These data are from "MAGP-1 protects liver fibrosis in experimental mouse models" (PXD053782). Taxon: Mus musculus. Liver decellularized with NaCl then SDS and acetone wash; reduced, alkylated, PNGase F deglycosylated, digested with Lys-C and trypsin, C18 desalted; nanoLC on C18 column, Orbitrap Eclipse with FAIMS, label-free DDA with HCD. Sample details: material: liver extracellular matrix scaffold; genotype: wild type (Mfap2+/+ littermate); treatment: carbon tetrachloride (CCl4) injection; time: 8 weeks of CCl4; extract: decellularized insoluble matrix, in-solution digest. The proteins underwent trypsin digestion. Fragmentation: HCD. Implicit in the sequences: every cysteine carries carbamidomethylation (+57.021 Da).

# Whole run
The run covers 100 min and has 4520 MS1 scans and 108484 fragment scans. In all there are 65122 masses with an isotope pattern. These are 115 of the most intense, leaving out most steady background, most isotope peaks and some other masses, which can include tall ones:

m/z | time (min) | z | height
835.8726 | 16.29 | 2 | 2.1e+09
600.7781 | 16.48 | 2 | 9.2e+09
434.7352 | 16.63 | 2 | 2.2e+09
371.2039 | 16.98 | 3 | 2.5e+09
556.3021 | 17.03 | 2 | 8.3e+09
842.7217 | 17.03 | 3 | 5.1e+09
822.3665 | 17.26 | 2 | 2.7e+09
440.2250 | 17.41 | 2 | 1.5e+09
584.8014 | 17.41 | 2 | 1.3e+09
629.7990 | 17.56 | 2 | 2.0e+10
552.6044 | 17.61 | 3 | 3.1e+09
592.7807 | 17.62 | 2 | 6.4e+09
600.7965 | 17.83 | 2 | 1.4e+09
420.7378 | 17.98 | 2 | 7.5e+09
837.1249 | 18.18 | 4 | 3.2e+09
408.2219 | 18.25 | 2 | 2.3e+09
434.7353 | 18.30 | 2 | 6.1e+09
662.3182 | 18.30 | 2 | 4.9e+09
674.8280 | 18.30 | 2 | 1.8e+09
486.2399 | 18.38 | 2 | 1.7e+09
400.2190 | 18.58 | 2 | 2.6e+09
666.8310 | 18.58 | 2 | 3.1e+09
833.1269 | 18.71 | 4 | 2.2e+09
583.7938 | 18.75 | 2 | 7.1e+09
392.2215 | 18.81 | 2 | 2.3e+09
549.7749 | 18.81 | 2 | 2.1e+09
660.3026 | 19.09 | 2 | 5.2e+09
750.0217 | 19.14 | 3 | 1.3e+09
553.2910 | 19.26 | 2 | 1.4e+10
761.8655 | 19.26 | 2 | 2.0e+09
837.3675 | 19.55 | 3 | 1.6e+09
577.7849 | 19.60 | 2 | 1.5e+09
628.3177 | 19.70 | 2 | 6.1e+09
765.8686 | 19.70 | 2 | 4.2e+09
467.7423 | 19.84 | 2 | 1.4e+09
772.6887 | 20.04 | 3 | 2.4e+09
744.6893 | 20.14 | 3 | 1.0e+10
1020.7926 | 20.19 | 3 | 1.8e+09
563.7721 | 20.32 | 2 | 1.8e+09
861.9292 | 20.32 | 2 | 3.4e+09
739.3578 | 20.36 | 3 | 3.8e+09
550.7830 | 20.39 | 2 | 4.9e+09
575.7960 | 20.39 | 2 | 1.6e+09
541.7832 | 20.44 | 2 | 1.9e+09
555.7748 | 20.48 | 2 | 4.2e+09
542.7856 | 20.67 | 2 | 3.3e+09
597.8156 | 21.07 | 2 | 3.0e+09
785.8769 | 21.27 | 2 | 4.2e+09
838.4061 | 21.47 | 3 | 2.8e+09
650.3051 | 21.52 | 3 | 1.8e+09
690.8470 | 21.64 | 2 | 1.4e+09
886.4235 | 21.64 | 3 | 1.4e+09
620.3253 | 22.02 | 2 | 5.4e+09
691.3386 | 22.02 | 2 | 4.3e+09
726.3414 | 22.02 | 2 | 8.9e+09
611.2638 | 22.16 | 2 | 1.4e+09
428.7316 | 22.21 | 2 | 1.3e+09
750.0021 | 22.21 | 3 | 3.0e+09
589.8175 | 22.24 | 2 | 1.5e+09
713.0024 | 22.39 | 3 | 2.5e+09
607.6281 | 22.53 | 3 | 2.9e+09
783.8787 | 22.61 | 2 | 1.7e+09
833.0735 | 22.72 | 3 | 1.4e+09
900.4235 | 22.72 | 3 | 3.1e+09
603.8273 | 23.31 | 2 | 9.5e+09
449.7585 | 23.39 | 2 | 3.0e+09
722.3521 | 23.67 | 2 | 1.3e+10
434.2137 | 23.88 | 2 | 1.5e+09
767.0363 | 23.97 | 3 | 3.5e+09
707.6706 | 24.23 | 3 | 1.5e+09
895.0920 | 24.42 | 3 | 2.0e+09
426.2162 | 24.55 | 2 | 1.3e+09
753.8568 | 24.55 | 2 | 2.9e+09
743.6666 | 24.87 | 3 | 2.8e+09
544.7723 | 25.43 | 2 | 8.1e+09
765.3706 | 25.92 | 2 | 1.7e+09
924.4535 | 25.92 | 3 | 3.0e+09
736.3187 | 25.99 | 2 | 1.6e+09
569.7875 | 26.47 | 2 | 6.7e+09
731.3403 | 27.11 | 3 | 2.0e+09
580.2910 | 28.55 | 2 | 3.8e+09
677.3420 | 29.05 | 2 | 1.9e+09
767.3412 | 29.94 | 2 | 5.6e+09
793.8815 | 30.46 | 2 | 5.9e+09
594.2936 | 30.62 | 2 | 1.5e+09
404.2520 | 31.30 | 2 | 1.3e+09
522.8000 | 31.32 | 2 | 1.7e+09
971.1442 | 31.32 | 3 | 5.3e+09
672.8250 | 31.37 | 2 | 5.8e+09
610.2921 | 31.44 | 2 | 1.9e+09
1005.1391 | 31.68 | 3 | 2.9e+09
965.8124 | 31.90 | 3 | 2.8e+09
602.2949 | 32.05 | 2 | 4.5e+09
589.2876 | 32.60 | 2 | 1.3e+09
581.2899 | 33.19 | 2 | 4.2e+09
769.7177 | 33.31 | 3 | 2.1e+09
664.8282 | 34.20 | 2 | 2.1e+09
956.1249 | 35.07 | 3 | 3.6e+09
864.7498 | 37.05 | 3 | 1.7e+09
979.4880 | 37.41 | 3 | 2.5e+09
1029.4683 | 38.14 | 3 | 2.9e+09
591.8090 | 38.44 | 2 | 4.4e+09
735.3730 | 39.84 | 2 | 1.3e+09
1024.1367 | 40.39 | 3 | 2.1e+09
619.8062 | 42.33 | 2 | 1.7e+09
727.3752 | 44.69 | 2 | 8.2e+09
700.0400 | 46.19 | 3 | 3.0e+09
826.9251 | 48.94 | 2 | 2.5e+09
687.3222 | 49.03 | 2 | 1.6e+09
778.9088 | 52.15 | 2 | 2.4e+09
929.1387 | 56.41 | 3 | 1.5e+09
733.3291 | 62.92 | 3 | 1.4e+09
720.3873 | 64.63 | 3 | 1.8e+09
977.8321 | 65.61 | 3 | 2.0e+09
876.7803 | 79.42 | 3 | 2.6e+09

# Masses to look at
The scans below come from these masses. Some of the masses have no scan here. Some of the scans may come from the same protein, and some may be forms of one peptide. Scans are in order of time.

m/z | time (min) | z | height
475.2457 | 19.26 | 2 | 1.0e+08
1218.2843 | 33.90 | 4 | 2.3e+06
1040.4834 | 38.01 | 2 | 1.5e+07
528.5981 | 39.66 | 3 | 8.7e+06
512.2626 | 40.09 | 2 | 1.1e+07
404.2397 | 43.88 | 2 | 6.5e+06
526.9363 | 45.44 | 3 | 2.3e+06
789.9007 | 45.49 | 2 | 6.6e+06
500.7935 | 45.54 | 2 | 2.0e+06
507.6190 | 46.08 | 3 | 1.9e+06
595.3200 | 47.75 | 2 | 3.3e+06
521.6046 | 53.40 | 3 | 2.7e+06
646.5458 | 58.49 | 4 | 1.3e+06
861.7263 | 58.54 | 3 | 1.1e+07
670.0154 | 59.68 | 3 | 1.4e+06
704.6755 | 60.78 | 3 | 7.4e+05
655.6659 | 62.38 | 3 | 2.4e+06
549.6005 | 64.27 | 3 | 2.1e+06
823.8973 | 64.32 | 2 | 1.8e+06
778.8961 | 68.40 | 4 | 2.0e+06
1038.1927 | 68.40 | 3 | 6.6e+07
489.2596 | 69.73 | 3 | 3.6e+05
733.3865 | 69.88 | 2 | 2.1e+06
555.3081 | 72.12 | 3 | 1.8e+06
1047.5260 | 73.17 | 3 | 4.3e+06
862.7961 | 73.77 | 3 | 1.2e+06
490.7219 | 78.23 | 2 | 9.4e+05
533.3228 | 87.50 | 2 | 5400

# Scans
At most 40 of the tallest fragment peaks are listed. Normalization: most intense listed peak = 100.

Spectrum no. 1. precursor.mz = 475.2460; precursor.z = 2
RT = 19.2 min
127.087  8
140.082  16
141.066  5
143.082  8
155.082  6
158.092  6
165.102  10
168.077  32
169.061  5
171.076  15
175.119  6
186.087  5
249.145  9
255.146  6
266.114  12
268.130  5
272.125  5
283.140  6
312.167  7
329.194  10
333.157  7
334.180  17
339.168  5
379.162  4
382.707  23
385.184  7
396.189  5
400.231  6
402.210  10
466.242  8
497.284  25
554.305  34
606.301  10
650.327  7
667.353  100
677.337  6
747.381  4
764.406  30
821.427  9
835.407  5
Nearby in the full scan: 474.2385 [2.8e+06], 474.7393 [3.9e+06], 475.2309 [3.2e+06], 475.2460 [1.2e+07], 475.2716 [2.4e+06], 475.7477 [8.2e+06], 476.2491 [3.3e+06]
ID: ANSYKNPR
Match confidence: 0.65
Also possible: another sequence or form, probability 0.35
Assigned peaks: 158.092 (a2) | 168.077 (b2-H2O) | 169.061 (b2-NH3) | 175.119 (y1) | 186.087 (b2) | 249.145 (y4-NH3^2) | 255.146 (y2-NH3) | 382.707 (y6^2) | 466.242 (parent-H2O^2) | 497.284 (y4-NH3) | 747.381 (y6-NH3) | 764.406 (y6)

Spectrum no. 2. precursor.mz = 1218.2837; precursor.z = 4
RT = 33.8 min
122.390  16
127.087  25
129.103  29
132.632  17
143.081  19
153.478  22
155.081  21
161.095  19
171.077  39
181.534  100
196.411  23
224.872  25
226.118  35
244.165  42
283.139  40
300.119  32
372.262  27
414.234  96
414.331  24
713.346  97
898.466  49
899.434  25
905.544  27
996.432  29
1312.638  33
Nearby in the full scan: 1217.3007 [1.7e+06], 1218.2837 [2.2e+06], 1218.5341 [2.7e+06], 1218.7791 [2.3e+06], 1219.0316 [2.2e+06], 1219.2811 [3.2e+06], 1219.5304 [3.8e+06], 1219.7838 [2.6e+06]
ID: not identified

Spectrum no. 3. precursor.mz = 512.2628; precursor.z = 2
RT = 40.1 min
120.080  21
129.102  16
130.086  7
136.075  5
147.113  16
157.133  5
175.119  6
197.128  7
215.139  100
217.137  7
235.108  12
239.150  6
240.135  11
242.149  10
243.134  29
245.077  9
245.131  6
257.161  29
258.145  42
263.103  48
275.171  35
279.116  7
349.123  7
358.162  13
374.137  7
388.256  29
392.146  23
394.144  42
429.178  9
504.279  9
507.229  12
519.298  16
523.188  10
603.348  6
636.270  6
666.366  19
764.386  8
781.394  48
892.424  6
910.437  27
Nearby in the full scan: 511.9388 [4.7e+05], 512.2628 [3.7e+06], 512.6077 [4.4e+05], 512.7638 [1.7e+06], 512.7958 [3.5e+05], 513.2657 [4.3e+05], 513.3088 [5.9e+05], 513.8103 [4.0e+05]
ID: LEDFMIQK
Match confidence: 0.99
Assigned peaks: 120.080 (F immonium) | 129.102 (y1-H2O) | 130.086 (y1-NH3) | 147.113 (y1) | 215.139 (a2) | 217.137 (MI-CO internal) | 235.108 (DF-CO internal) | 242.149 (IQ internal) | 243.134 (b2) | 245.077 (ED internal) | 245.131 (MI internal) | 257.161 (y2-H2O) | 258.145 (y2-NH3) | 263.103 (DF internal) | 275.171 (y2) | 279.116 (FM internal) | 358.162 (b3) | 374.137 (EDF-H2O internal) | 388.256 (y3) | 392.146 (EDF internal) | 394.144 (DFM internal) | 507.229 (DFMI internal) | 519.298 (y4) | 523.188 (EDFM internal) | 636.270 (b5) | 666.366 (y5) | 781.394 (y6) | 892.424 (y7-H2O) | 910.437 (y7)

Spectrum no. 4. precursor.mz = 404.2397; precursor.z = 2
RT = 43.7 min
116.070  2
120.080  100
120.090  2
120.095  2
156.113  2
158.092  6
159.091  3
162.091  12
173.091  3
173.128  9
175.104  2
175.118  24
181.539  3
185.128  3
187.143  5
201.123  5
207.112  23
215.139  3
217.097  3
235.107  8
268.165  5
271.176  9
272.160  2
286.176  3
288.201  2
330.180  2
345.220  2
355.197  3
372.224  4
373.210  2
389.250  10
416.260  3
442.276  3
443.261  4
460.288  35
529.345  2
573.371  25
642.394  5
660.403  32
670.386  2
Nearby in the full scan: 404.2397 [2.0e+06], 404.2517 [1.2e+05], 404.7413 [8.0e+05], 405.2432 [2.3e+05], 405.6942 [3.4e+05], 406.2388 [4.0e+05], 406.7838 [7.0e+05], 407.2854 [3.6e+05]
ID: FSIATLR
Match confidence: 0.99
Assigned peaks: 120.080 (F immonium) | 158.092 (y1-NH3) | 173.091 (AT internal) | 173.128 (SI-CO internal) | 175.118 (y1) | 185.128 (IA internal) | 187.143 (TL-CO internal) | 201.123 (SI internal) | 207.112 (a2) | 215.139 (TL internal) | 217.097 (b2-H2O) | 235.107 (b2) | 268.165 (IAT-H2O internal) | 271.176 (y2-NH3) | 272.160 (SIA internal) | 286.176 (IAT internal) | 288.201 (y2) | 330.180 (b3-H2O) | 372.224 (y3-NH3) | 373.210 (SIAT internal) | 389.250 (y3) | 442.276 (y4-H2O) | 443.261 (y4-NH3) | 460.288 (y4) | 573.371 (y5) | 642.394 (y6-H2O) | 660.403 (y6)

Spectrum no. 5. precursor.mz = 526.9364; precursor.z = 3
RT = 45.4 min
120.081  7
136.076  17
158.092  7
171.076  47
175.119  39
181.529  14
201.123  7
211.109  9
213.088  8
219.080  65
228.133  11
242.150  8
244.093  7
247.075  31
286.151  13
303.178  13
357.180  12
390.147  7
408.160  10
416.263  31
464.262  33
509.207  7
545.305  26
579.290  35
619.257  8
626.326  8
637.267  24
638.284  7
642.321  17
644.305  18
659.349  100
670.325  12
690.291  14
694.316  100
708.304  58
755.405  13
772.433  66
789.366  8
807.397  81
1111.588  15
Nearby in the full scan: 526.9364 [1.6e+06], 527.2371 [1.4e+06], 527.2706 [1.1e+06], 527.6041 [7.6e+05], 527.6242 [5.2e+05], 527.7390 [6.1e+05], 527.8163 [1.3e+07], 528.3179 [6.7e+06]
ID: M[Oxidation]PYTQAVINEIQR
Match confidence: 0.99
Assigned peaks: 136.076 (Y immonium) | 158.092 (y1-NH3) | 175.119 (y1) | 228.133 (IN internal) | 242.150 (IQ internal) | 244.093 (NE internal) | 286.151 (y2-NH3) | 303.178 (y2) | 357.180 (INE internal) | 390.147 (b3-H2O) | 408.160 (b3) | 416.263 (y3) | 509.207 (b4) | 545.305 (y4) | 619.257 (b5-H2O) | 637.267 (b5) | 642.321 (y5-NH3) | 644.305 (b6-CH4SO) | 659.349 (y5) | 690.291 (b6-H2O) | 708.304 (b6) | 755.405 (y6-NH3) | 772.433 (y6) | 789.366 (b7-H2O)

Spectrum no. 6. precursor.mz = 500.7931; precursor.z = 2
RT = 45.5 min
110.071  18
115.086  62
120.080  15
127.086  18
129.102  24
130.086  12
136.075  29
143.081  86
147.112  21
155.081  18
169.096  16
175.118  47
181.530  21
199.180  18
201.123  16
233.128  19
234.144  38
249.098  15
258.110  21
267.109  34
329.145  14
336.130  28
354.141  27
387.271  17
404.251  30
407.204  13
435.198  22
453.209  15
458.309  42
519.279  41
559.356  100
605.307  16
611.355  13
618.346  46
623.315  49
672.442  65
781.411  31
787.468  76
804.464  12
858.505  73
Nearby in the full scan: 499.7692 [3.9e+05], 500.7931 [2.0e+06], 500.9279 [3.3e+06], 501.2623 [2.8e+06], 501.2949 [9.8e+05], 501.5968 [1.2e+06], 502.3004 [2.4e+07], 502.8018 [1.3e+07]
ID: AAADLTALVR
Match confidence: 0.99
Assigned peaks: 115.086 (a2) | 143.081 (b2) | 175.118 (y1) | 258.110 (AAD internal) | 329.145 (b4) | 387.271 (y3) | 458.309 (y4) | 559.356 (y5) | 672.442 (y6) | 787.468 (y7) | 858.505 (y8)
Probable second peptide in the scan: EHSVLGPYVDGLSK (3+, m/z 500.93): 147.112 (y1) | 234.144 (y2) | 267.109 (b2) | 354.141 (b3) | 404.251 (y4) | 453.209 (b4) | 519.279 (y5) | 618.346 (y6) | 623.315 (b6) | 781.411 (y7)

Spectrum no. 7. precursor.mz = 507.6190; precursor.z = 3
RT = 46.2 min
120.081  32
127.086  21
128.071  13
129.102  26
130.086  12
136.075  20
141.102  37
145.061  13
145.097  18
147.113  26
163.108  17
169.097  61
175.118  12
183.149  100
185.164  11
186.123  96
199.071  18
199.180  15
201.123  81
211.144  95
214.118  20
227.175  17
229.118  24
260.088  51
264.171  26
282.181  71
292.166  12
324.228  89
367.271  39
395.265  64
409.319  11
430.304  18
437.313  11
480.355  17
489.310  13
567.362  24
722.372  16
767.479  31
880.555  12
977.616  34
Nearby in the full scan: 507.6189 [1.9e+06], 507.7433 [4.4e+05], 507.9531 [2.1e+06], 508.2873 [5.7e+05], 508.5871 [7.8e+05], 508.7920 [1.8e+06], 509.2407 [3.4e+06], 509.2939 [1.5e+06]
ID: NVSGDAPLTVHGLLK
Match confidence: 0.99
Assigned peaks: 129.102 (y1-H2O) | 130.086 (y1-NH3) | 147.113 (y1) | 186.123 (a2) | 214.118 (b2) | 260.088 (SGD internal) | 282.181 (APL internal) | 430.304 (y4) | 489.310 (y9^2) | 567.362 (y5) | 767.479 (y7) | 880.555 (y8) | 977.616 (y9)

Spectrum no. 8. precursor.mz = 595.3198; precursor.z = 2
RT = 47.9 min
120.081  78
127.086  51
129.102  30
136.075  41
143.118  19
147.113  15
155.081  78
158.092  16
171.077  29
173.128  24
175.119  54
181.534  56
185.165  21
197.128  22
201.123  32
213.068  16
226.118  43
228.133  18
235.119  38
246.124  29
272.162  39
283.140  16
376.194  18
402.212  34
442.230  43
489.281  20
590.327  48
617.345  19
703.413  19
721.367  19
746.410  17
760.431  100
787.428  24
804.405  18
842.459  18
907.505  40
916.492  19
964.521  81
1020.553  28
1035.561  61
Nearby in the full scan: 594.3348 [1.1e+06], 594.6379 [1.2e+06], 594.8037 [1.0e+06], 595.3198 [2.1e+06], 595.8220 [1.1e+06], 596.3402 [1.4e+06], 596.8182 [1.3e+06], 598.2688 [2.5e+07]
ID: GPAGFGLTLSGGR
Match confidence: 0.99
Assigned peaks: 120.081 (F immonium) | 127.086 (a2) | 155.081 (b2) | 158.092 (y1-NH3) | 173.128 (LS-CO internal) | 175.119 (y1) | 201.123 (LS internal) | 226.118 (b3) | 272.162 (GLT internal) | 283.140 (b4) | 376.194 (y4) | 489.281 (y5) | 590.327 (y6) | 703.413 (y7) | 760.431 (y8) | 907.505 (y9) | 964.521 (y10) | 1035.561 (y11)

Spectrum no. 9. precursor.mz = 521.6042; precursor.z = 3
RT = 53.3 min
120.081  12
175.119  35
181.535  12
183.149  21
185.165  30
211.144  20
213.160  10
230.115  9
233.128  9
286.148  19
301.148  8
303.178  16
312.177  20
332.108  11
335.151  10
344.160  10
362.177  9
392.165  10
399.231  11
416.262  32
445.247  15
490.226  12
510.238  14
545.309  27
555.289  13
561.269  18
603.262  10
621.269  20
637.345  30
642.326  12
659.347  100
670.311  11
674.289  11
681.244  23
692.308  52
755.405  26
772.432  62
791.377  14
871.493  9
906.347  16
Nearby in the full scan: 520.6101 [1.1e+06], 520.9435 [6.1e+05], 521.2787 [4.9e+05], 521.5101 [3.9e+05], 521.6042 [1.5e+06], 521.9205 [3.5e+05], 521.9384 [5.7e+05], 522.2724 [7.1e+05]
Compared with scan 5, this peptide measures about 16.00 Da lighter. Shared peaks include that scan's y1, y2, y3, y4, y5 and y6. Moved by the same mass: scan 5's b3 to 392.165, b5 to 621.269, b6 to 692.308.
ID: MPYTQAVINEIQR
Match confidence: 0.99
Assigned peaks: 175.119 (y1) | 185.165 (VI-CO internal) | 213.160 (VI internal) | 230.115 (TQ internal) | 286.148 (y2-NH3) | 303.178 (y2) | 392.165 (b3) | 399.231 (y3-NH3) | 416.262 (y3) | 490.226 (PYTQ internal) | 545.309 (y4) | 561.269 (PYTQA internal) | 603.262 (b5-H2O) | 621.269 (b5) | 642.326 (y5-NH3) | 659.347 (y5) | 692.308 (b6) | 755.405 (y6-NH3) | 772.432 (y6) | 791.377 (b7) | 871.493 (y7)

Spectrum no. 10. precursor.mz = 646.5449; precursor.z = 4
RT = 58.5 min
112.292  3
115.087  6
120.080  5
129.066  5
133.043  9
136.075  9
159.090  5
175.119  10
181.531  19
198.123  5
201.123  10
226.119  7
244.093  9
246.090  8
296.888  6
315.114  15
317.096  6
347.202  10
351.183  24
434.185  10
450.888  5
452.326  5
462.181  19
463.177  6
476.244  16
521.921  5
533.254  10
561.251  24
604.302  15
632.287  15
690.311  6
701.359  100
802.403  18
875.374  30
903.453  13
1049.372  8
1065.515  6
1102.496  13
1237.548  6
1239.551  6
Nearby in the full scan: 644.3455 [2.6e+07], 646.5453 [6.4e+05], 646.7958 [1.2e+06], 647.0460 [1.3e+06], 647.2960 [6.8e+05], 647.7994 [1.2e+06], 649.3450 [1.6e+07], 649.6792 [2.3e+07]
ID: PGCFVAGADINMLSSCTTPQEATR
Match confidence: 0.99
Assigned peaks: 120.080 (F immonium) | 129.066 (AG internal) | 133.043 (C(cam) immonium) | 175.119 (y1) | 198.123 (PQ-CO internal) | 201.123 (LS internal) | 226.119 (PQ internal) | 244.093 (GAD internal) | 246.090 (NM internal) | 315.114 (b3) | 347.202 (y3) | 351.183 (y6^2) | 434.185 (a4) | 462.181 (b4) | 476.244 (y4) | 533.254 (a5) | 561.251 (b5) | 604.302 (y5) | 632.287 (b6) | 701.359 (y6) | 802.403 (y7) | 875.374 (b9) | 903.453 (y8) | 1102.496 (b11) | 1237.548 (y11)

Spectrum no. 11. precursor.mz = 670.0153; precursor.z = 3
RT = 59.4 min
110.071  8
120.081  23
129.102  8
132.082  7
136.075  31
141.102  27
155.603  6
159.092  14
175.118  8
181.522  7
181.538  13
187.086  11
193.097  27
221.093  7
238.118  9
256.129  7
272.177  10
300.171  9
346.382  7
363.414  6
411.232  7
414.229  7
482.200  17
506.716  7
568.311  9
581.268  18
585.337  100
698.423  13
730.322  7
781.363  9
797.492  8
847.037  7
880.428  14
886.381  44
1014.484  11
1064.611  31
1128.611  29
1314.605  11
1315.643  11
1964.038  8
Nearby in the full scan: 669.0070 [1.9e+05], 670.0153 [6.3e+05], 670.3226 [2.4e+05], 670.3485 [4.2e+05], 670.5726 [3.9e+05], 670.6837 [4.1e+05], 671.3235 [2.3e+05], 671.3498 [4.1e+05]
ID: LWNTEHVPSM[Oxidation]VLPALER
Match confidence: 0.90
Assigned peaks: 110.071 (H immonium) | 159.092 (W immonium) | 175.118 (y1) | 272.177 (a2) | 300.171 (b2) | 482.200 (NTEH internal) | 568.311 (y5-NH3) | 585.337 (y5) | 698.423 (y6) | 781.363 (b6) | 797.492 (y7) | 880.428 (b7) | 1064.611 (y10-CH4SO) | 1128.611 (y10)

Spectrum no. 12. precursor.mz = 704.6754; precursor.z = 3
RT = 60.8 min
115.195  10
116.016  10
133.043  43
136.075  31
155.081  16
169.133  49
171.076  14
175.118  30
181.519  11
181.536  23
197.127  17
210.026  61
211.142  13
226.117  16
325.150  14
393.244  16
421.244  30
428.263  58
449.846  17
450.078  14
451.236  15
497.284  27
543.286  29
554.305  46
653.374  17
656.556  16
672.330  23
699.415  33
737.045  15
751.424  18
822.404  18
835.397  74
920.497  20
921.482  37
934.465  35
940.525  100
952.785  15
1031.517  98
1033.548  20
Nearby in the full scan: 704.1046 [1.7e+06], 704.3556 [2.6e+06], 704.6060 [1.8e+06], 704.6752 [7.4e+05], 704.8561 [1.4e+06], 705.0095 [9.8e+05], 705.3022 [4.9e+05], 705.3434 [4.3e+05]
ID: EPLVYYGVCPVYEDGPVR
Match confidence: 0.99
Assigned peaks: 133.043 (C(cam) immonium) | 136.075 (Y immonium) | 155.081 (GP internal) | 169.133 (PV-CO internal) | 175.118 (y1) | 197.127 (PV internal) | 421.244 (b4-H2O) | 428.263 (y4) | 543.286 (y5) | 672.330 (y6) | 822.404 (b7) | 835.397 (y7) | 921.482 (b8) | 934.465 (y8) | 1031.517 (y9)

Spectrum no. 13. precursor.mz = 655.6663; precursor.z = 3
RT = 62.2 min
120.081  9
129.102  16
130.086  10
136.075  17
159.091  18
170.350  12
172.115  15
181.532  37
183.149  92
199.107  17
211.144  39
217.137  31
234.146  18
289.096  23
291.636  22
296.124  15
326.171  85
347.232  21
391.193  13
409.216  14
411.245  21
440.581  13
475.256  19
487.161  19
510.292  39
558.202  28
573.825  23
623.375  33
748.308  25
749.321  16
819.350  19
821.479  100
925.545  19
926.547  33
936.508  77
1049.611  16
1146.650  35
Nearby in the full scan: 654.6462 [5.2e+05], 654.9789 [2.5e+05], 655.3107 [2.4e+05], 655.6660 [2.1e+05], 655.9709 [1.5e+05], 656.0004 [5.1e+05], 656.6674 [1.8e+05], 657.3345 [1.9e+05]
ID: MLQGTCGAPIDPTIYLSK
Match confidence: 0.90
Assigned peaks: 129.102 (y1-H2O) | 130.086 (y1-NH3) | 136.075 (Y immonium) | 183.149 (PI-CO internal) | 199.107 (PT internal) | 211.144 (PI internal) | 217.137 (a2) | 234.146 (y2) | 289.096 (CGA internal) | 326.171 (PID internal) | 347.232 (y3) | 411.245 (y7^2) | 475.256 (PTIY internal) | 510.292 (y4) | 573.825 (y10^2) | 623.375 (y5) | 748.308 (b7) | 819.350 (b8) | 821.479 (y7) | 936.508 (y8) | 1146.650 (y10)

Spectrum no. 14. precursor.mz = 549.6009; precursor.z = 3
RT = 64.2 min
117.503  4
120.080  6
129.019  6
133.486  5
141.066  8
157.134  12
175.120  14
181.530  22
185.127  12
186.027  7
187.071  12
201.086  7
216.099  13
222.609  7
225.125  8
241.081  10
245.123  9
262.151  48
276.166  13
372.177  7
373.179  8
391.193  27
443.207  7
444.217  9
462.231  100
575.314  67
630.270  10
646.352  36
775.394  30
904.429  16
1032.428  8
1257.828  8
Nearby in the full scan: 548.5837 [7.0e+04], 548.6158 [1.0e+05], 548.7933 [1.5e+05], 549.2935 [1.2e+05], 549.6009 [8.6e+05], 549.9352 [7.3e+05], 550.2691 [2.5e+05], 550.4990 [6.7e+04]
ID: ADVSQELEEALAESR
Match confidence: 0.99
Assigned peaks: 157.134 (AL-CO internal) | 175.120 (y1) | 185.127 (AL internal) | 187.071 (b2) | 201.086 (EA internal) | 216.099 (SQ internal) | 245.123 (y2-NH3) | 262.151 (y2) | 372.177 (ELE internal) | 391.193 (y3) | 444.217 (y4-H2O) | 462.231 (y4) | 575.314 (y5) | 630.270 (b6) | 646.352 (y6) | 775.394 (y7) | 904.429 (y8)

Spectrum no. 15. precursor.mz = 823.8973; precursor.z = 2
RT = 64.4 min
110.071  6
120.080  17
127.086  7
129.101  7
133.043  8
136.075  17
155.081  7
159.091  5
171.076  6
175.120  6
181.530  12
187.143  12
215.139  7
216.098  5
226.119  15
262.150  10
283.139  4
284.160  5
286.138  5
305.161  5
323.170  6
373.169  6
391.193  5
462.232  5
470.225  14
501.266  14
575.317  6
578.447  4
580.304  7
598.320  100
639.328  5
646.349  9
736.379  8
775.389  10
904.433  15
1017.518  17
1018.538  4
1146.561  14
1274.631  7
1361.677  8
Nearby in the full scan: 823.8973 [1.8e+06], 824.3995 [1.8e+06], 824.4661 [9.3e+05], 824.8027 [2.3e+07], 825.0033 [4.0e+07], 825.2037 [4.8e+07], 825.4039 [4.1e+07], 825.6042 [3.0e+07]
The same neutral mass as scan 14, at another charge and at about the same time. Shared peaks include scan 14's y1, y2, y3, y4, y5, y6, y7 and y8.
ID: ADVSQELEEALAESR
Match confidence: 0.99
Assigned peaks: 175.120 (y1) | 262.150 (y2) | 286.138 (b3) | 373.169 (b4) | 391.193 (y3) | 462.232 (y4) | 575.317 (y5) | 646.349 (y6) | 775.389 (y7) | 904.433 (y8) | 1017.518 (y9) | 1146.561 (y10) | 1274.631 (y11) | 1361.677 (y12)

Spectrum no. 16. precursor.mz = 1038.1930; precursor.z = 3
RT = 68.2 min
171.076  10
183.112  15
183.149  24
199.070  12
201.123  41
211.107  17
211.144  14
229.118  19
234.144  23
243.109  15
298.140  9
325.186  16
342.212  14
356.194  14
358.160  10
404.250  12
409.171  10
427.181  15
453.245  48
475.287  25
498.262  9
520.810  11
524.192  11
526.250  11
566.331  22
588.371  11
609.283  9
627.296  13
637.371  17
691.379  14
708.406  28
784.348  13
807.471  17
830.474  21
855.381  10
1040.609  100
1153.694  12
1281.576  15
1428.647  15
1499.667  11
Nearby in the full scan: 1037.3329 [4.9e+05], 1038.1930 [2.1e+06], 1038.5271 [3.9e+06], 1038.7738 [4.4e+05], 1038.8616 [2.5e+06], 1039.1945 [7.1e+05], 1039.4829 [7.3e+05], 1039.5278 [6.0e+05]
ID: EVESVTPEHCIFASNTSALPINQIAAVSK
Match confidence: 0.90
Assigned peaks: 183.149 (LP-CO internal) | 201.123 (a2) | 211.107 (b2-H2O) | 211.144 (LP internal) | 229.118 (b2) | 234.144 (y2) | 243.109 (NQ internal) | 325.186 (PIN internal) | 356.194 (INQ internal) | 358.160 (b3) | 404.250 (y4) | 427.181 (b4-H2O) | 453.245 (PINQ internal) | 475.287 (y5) | 520.810 (y10^2) | 524.192 (PEHC internal) | 526.250 (b5-H2O) | 566.331 (PINQI internal) | 588.371 (y6) | 627.296 (b6-H2O) | 637.371 (PINQIA internal) | 784.348 (PEHCIF internal) | 830.474 (y8) | 1040.609 (y10) | 1153.694 (y11) | 1281.576 (b11) | 1428.647 (b12)

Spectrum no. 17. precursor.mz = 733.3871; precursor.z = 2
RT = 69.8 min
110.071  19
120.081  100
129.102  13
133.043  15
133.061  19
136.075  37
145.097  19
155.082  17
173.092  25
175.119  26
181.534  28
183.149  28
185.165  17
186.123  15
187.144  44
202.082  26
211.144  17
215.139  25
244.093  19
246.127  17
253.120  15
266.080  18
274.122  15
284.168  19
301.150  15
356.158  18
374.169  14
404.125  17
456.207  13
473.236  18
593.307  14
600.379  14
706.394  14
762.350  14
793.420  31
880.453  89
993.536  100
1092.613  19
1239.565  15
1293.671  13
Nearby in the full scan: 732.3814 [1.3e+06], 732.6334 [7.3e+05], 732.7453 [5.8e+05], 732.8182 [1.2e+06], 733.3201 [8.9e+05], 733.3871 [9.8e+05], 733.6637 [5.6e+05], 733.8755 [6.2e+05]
ID: TASNVISSIVFGDR
Match confidence: 0.99
Assigned peaks: 120.081 (F immonium) | 145.097 (a2) | 155.082 (b2-H2O) | 173.092 (b2) | 175.119 (y1) | 202.082 (SN internal) | 301.150 (SNV internal) | 356.158 (b4-H2O) | 374.169 (b4) | 456.207 (b5-NH3) | 473.236 (b5) | 593.307 (y5) | 706.394 (y6) | 793.420 (y7) | 880.453 (y8) | 993.536 (y9) | 1092.613 (y10) | 1293.671 (y12)

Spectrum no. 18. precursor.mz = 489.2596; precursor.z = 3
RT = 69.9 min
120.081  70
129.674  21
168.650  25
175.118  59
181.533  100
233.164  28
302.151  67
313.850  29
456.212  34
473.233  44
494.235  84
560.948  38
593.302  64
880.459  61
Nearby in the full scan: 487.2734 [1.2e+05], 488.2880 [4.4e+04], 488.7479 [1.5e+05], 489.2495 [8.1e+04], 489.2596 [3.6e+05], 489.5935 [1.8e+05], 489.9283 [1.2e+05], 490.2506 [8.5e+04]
Same neutral mass as scan 17, in a different charge state and at about the same time. Recurring here: scan 17's b5, y1 and y5.
ID: TASNVISSIVFGDR
Match confidence: 0.90
Assigned peaks: 120.081 (F immonium) | 175.118 (y1) | 456.212 (b5-NH3) | 473.233 (b5) | 494.235 (y4) | 593.302 (y5)

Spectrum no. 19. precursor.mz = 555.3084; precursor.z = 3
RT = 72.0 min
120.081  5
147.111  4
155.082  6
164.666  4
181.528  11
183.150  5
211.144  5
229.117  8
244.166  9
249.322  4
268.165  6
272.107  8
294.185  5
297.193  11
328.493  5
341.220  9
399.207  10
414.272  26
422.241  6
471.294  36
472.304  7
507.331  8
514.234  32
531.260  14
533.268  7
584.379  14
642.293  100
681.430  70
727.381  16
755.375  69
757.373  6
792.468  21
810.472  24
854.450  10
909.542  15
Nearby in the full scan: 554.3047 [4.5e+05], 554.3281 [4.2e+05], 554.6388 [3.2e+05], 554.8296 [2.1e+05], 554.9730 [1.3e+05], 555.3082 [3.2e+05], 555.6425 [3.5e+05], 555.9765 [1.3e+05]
ID: M[Oxidation]GLVD[Dehydrated]QLVEPLGPGIK
Match confidence: 0.75
Also possible: another sequence or form, probability 0.25
Assigned peaks: 147.111 (y1) | 155.082 (GP internal) | 183.150 (PL-CO internal) | 211.144 (PL internal) | 229.117 (VE internal) | 268.165 (PLG internal) | 341.220 (y7^2) | 399.207 (b4-H2O) | 414.272 (y4) | 422.241 (PLGPG internal) | 471.294 (y5) | 514.234 (b5) | 584.379 (y6) | 642.293 (b6) | 681.430 (y7) | 727.381 (a7) | 755.375 (b7) | 792.468 (y8-H2O) | 810.472 (y8) | 854.450 (b8) | 909.542 (y9)

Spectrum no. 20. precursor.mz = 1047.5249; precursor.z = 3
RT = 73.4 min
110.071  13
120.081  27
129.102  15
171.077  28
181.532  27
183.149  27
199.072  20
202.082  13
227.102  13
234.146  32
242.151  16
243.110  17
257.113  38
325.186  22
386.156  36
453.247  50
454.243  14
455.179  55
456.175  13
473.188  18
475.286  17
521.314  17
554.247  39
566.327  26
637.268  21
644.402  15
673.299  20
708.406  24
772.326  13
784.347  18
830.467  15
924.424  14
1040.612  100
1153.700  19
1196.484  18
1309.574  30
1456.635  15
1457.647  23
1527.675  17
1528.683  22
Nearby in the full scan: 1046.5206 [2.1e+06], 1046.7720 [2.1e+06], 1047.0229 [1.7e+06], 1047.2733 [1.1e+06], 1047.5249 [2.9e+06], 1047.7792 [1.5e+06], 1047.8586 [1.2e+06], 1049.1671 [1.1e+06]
ID: [Formyl]-EVESVTPEHCIFASNTSALPINQIAAVSK
Match confidence: 0.40
Also possible: another sequence or form, probability 0.60
Assigned peaks: 110.071 (H immonium) | 120.081 (F immonium) | 129.102 (y1-H2O) | 202.082 (SN internal) | 227.102 (PE internal) | 234.146 (y2) | 242.151 (QI internal) | 243.110 (NQ internal) | 257.113 (b2) | 325.186 (PIN internal) | 386.156 (b3) | 453.247 (PINQ internal) | 455.179 (b4-H2O) | 473.188 (b4) | 475.286 (y5) | 554.247 (b5-H2O) | 566.327 (PINQI internal) | 673.299 (b6) | 784.347 (PEHCIF internal) | 830.467 (y8) | 1040.612 (y10) | 1153.700 (y11) | 1196.484 (b10) | 1309.574 (b11) | 1456.635 (b12) | 1457.647 (b12 isotope) | 1527.675 (b13) | 1528.683 (b13 isotope)

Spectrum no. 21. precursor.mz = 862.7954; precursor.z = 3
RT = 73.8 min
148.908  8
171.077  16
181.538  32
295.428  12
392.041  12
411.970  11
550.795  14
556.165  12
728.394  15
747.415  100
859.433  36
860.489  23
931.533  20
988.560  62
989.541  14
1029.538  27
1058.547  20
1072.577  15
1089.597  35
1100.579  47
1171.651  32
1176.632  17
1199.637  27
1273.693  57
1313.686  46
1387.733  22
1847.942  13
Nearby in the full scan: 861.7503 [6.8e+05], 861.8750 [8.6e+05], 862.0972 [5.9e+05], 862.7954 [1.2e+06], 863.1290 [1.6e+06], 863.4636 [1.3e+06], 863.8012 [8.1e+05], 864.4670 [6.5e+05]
ID: IREESLMLGAVNPSTGALPFQSLR
Match confidence: 0.99
Assigned peaks: 550.795 (b10^2) | 728.394 (b6) | 747.415 (y6) | 859.433 (b7) | 860.489 (y7) | 931.533 (y8) | 988.560 (y9) | 1029.538 (b9) | 1072.577 (y10-NH3) | 1089.597 (y10) | 1100.579 (b10) | 1171.651 (a11) | 1176.632 (y11) | 1199.637 (b11) | 1273.693 (y12) | 1313.686 (b12) | 1387.733 (y13)

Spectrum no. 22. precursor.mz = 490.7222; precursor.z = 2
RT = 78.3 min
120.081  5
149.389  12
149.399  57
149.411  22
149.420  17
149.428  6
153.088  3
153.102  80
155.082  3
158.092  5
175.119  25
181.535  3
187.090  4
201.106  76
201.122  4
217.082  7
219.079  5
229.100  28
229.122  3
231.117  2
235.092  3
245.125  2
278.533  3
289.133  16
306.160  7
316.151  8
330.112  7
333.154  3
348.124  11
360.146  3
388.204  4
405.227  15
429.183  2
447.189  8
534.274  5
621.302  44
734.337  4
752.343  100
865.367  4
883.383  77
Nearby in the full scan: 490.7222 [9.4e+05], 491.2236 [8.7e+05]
ID: PMMSEVMR
Match confidence: 0.99
Assigned peaks: 158.092 (y1-NH3) | 175.119 (y1) | 201.106 (a2) | 217.082 (SE internal) | 219.079 (MS internal) | 229.100 (b2) | 231.117 (VM internal) | 289.133 (y2-NH3) | 306.160 (y2) | 316.151 (SEV internal) | 330.112 (MSE-H2O internal) | 348.124 (MSE internal) | 388.204 (y3-NH3) | 405.227 (y3) | 447.189 (MSEV internal) | 534.274 (y4) | 621.302 (y5) | 734.337 (y6-H2O) | 752.343 (y6) | 865.367 (y7-H2O) | 883.383 (y7)

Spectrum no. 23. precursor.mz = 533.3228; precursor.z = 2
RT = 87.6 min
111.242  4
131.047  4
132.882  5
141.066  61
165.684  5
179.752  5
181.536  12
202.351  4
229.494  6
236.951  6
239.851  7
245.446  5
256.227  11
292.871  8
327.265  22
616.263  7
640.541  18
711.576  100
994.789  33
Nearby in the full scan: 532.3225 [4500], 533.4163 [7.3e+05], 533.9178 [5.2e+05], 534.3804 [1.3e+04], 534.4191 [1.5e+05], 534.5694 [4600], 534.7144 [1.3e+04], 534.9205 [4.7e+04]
ID: not identified

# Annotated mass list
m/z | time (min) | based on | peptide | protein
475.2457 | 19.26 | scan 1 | ANSYKNPR (uncertain) | Ankle2, if the peptide is right
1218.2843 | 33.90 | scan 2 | unknown | -
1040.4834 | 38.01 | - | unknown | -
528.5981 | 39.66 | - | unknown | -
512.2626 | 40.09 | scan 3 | LEDFMIQK | Cyp2a12
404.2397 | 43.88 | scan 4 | FSIATLR | Cyp2a12 (or a close relative)
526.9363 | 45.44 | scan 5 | M[Oxidation]PYTQAVINEIQR | Cyp2a12
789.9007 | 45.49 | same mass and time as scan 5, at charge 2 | M[Oxidation]PYTQAVINEIQR | Cyp2a12
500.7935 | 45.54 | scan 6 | AAADLTALVR | Magix
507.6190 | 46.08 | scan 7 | NVSGDAPLTVHGLLK | Magix
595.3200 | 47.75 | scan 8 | GPAGFGLTLSGGR | Magix
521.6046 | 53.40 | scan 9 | MPYTQAVINEIQR | Cyp2a12
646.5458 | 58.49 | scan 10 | PGCFVAGADINMLSSCTTPQEATR | Hadha
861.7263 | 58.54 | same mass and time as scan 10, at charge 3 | PGCFVAGADINMLSSCTTPQEATR | Hadha
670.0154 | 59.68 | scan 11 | LWNTEHVPSM[Oxidation]VLPALER | Akr1d1
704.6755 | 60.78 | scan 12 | EPLVYYGVCPVYEDGPVR | Ankle2
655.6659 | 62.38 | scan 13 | MLQGTCGAPIDPTIYLSK | Cyp2a12
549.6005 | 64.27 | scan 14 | ADVSQELEEALAESR | Slc2a9
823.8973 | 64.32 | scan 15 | ADVSQELEEALAESR | Slc2a9
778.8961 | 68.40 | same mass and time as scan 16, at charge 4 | EVESVTPEHCIFASNTSALPINQIAAVSK | Hadha
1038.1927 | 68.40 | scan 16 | EVESVTPEHCIFASNTSALPINQIAAVSK | Hadha
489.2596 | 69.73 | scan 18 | TASNVISSIVFGDR | Cyp2a12
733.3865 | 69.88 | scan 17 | TASNVISSIVFGDR | Cyp2a12
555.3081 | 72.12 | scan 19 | M[Oxidation]GLVD[Dehydrated]QLVEPLGPGIK (uncertain) | Hadha, if the peptide is right
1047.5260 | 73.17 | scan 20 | [Formyl]-EVESVTPEHCIFASNTSALPINQIAAVSK (only a guess) | Hadha, if the peptide is right
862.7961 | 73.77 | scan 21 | IREESLMLGAVNPSTGALPFQSLR | Agmat
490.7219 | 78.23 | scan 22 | PMMSEVMR | Hadha
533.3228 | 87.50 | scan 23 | unknown | -

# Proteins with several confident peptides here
- Scans 3, 4, 5, 9, 13, 17 and 18: 5 peptides of Cytochrome P450 2A12 (Cyp2a12, P56593). These scans cover residues 129-135, 158-189, 243-250 and 347-359 of its 492 residues. 1 of the peptides could also come from a close relative.
- Scans 6, 7 and 8: 3 peptides of PDZ domain-containing protein MAGIX (Magix, Q4KL35). These scans cover residues 44-53 and 134-161 of its 324 residues.
- Scans 10, 16 and 22: 3 peptides of Trifunctional enzyme subunit alpha, mitochondrial (Hadha, Q8BMS1). These scans cover residues 95-118, 461-489 and 553-560 of its 763 residues. Scans 19 and 20 may belong here too.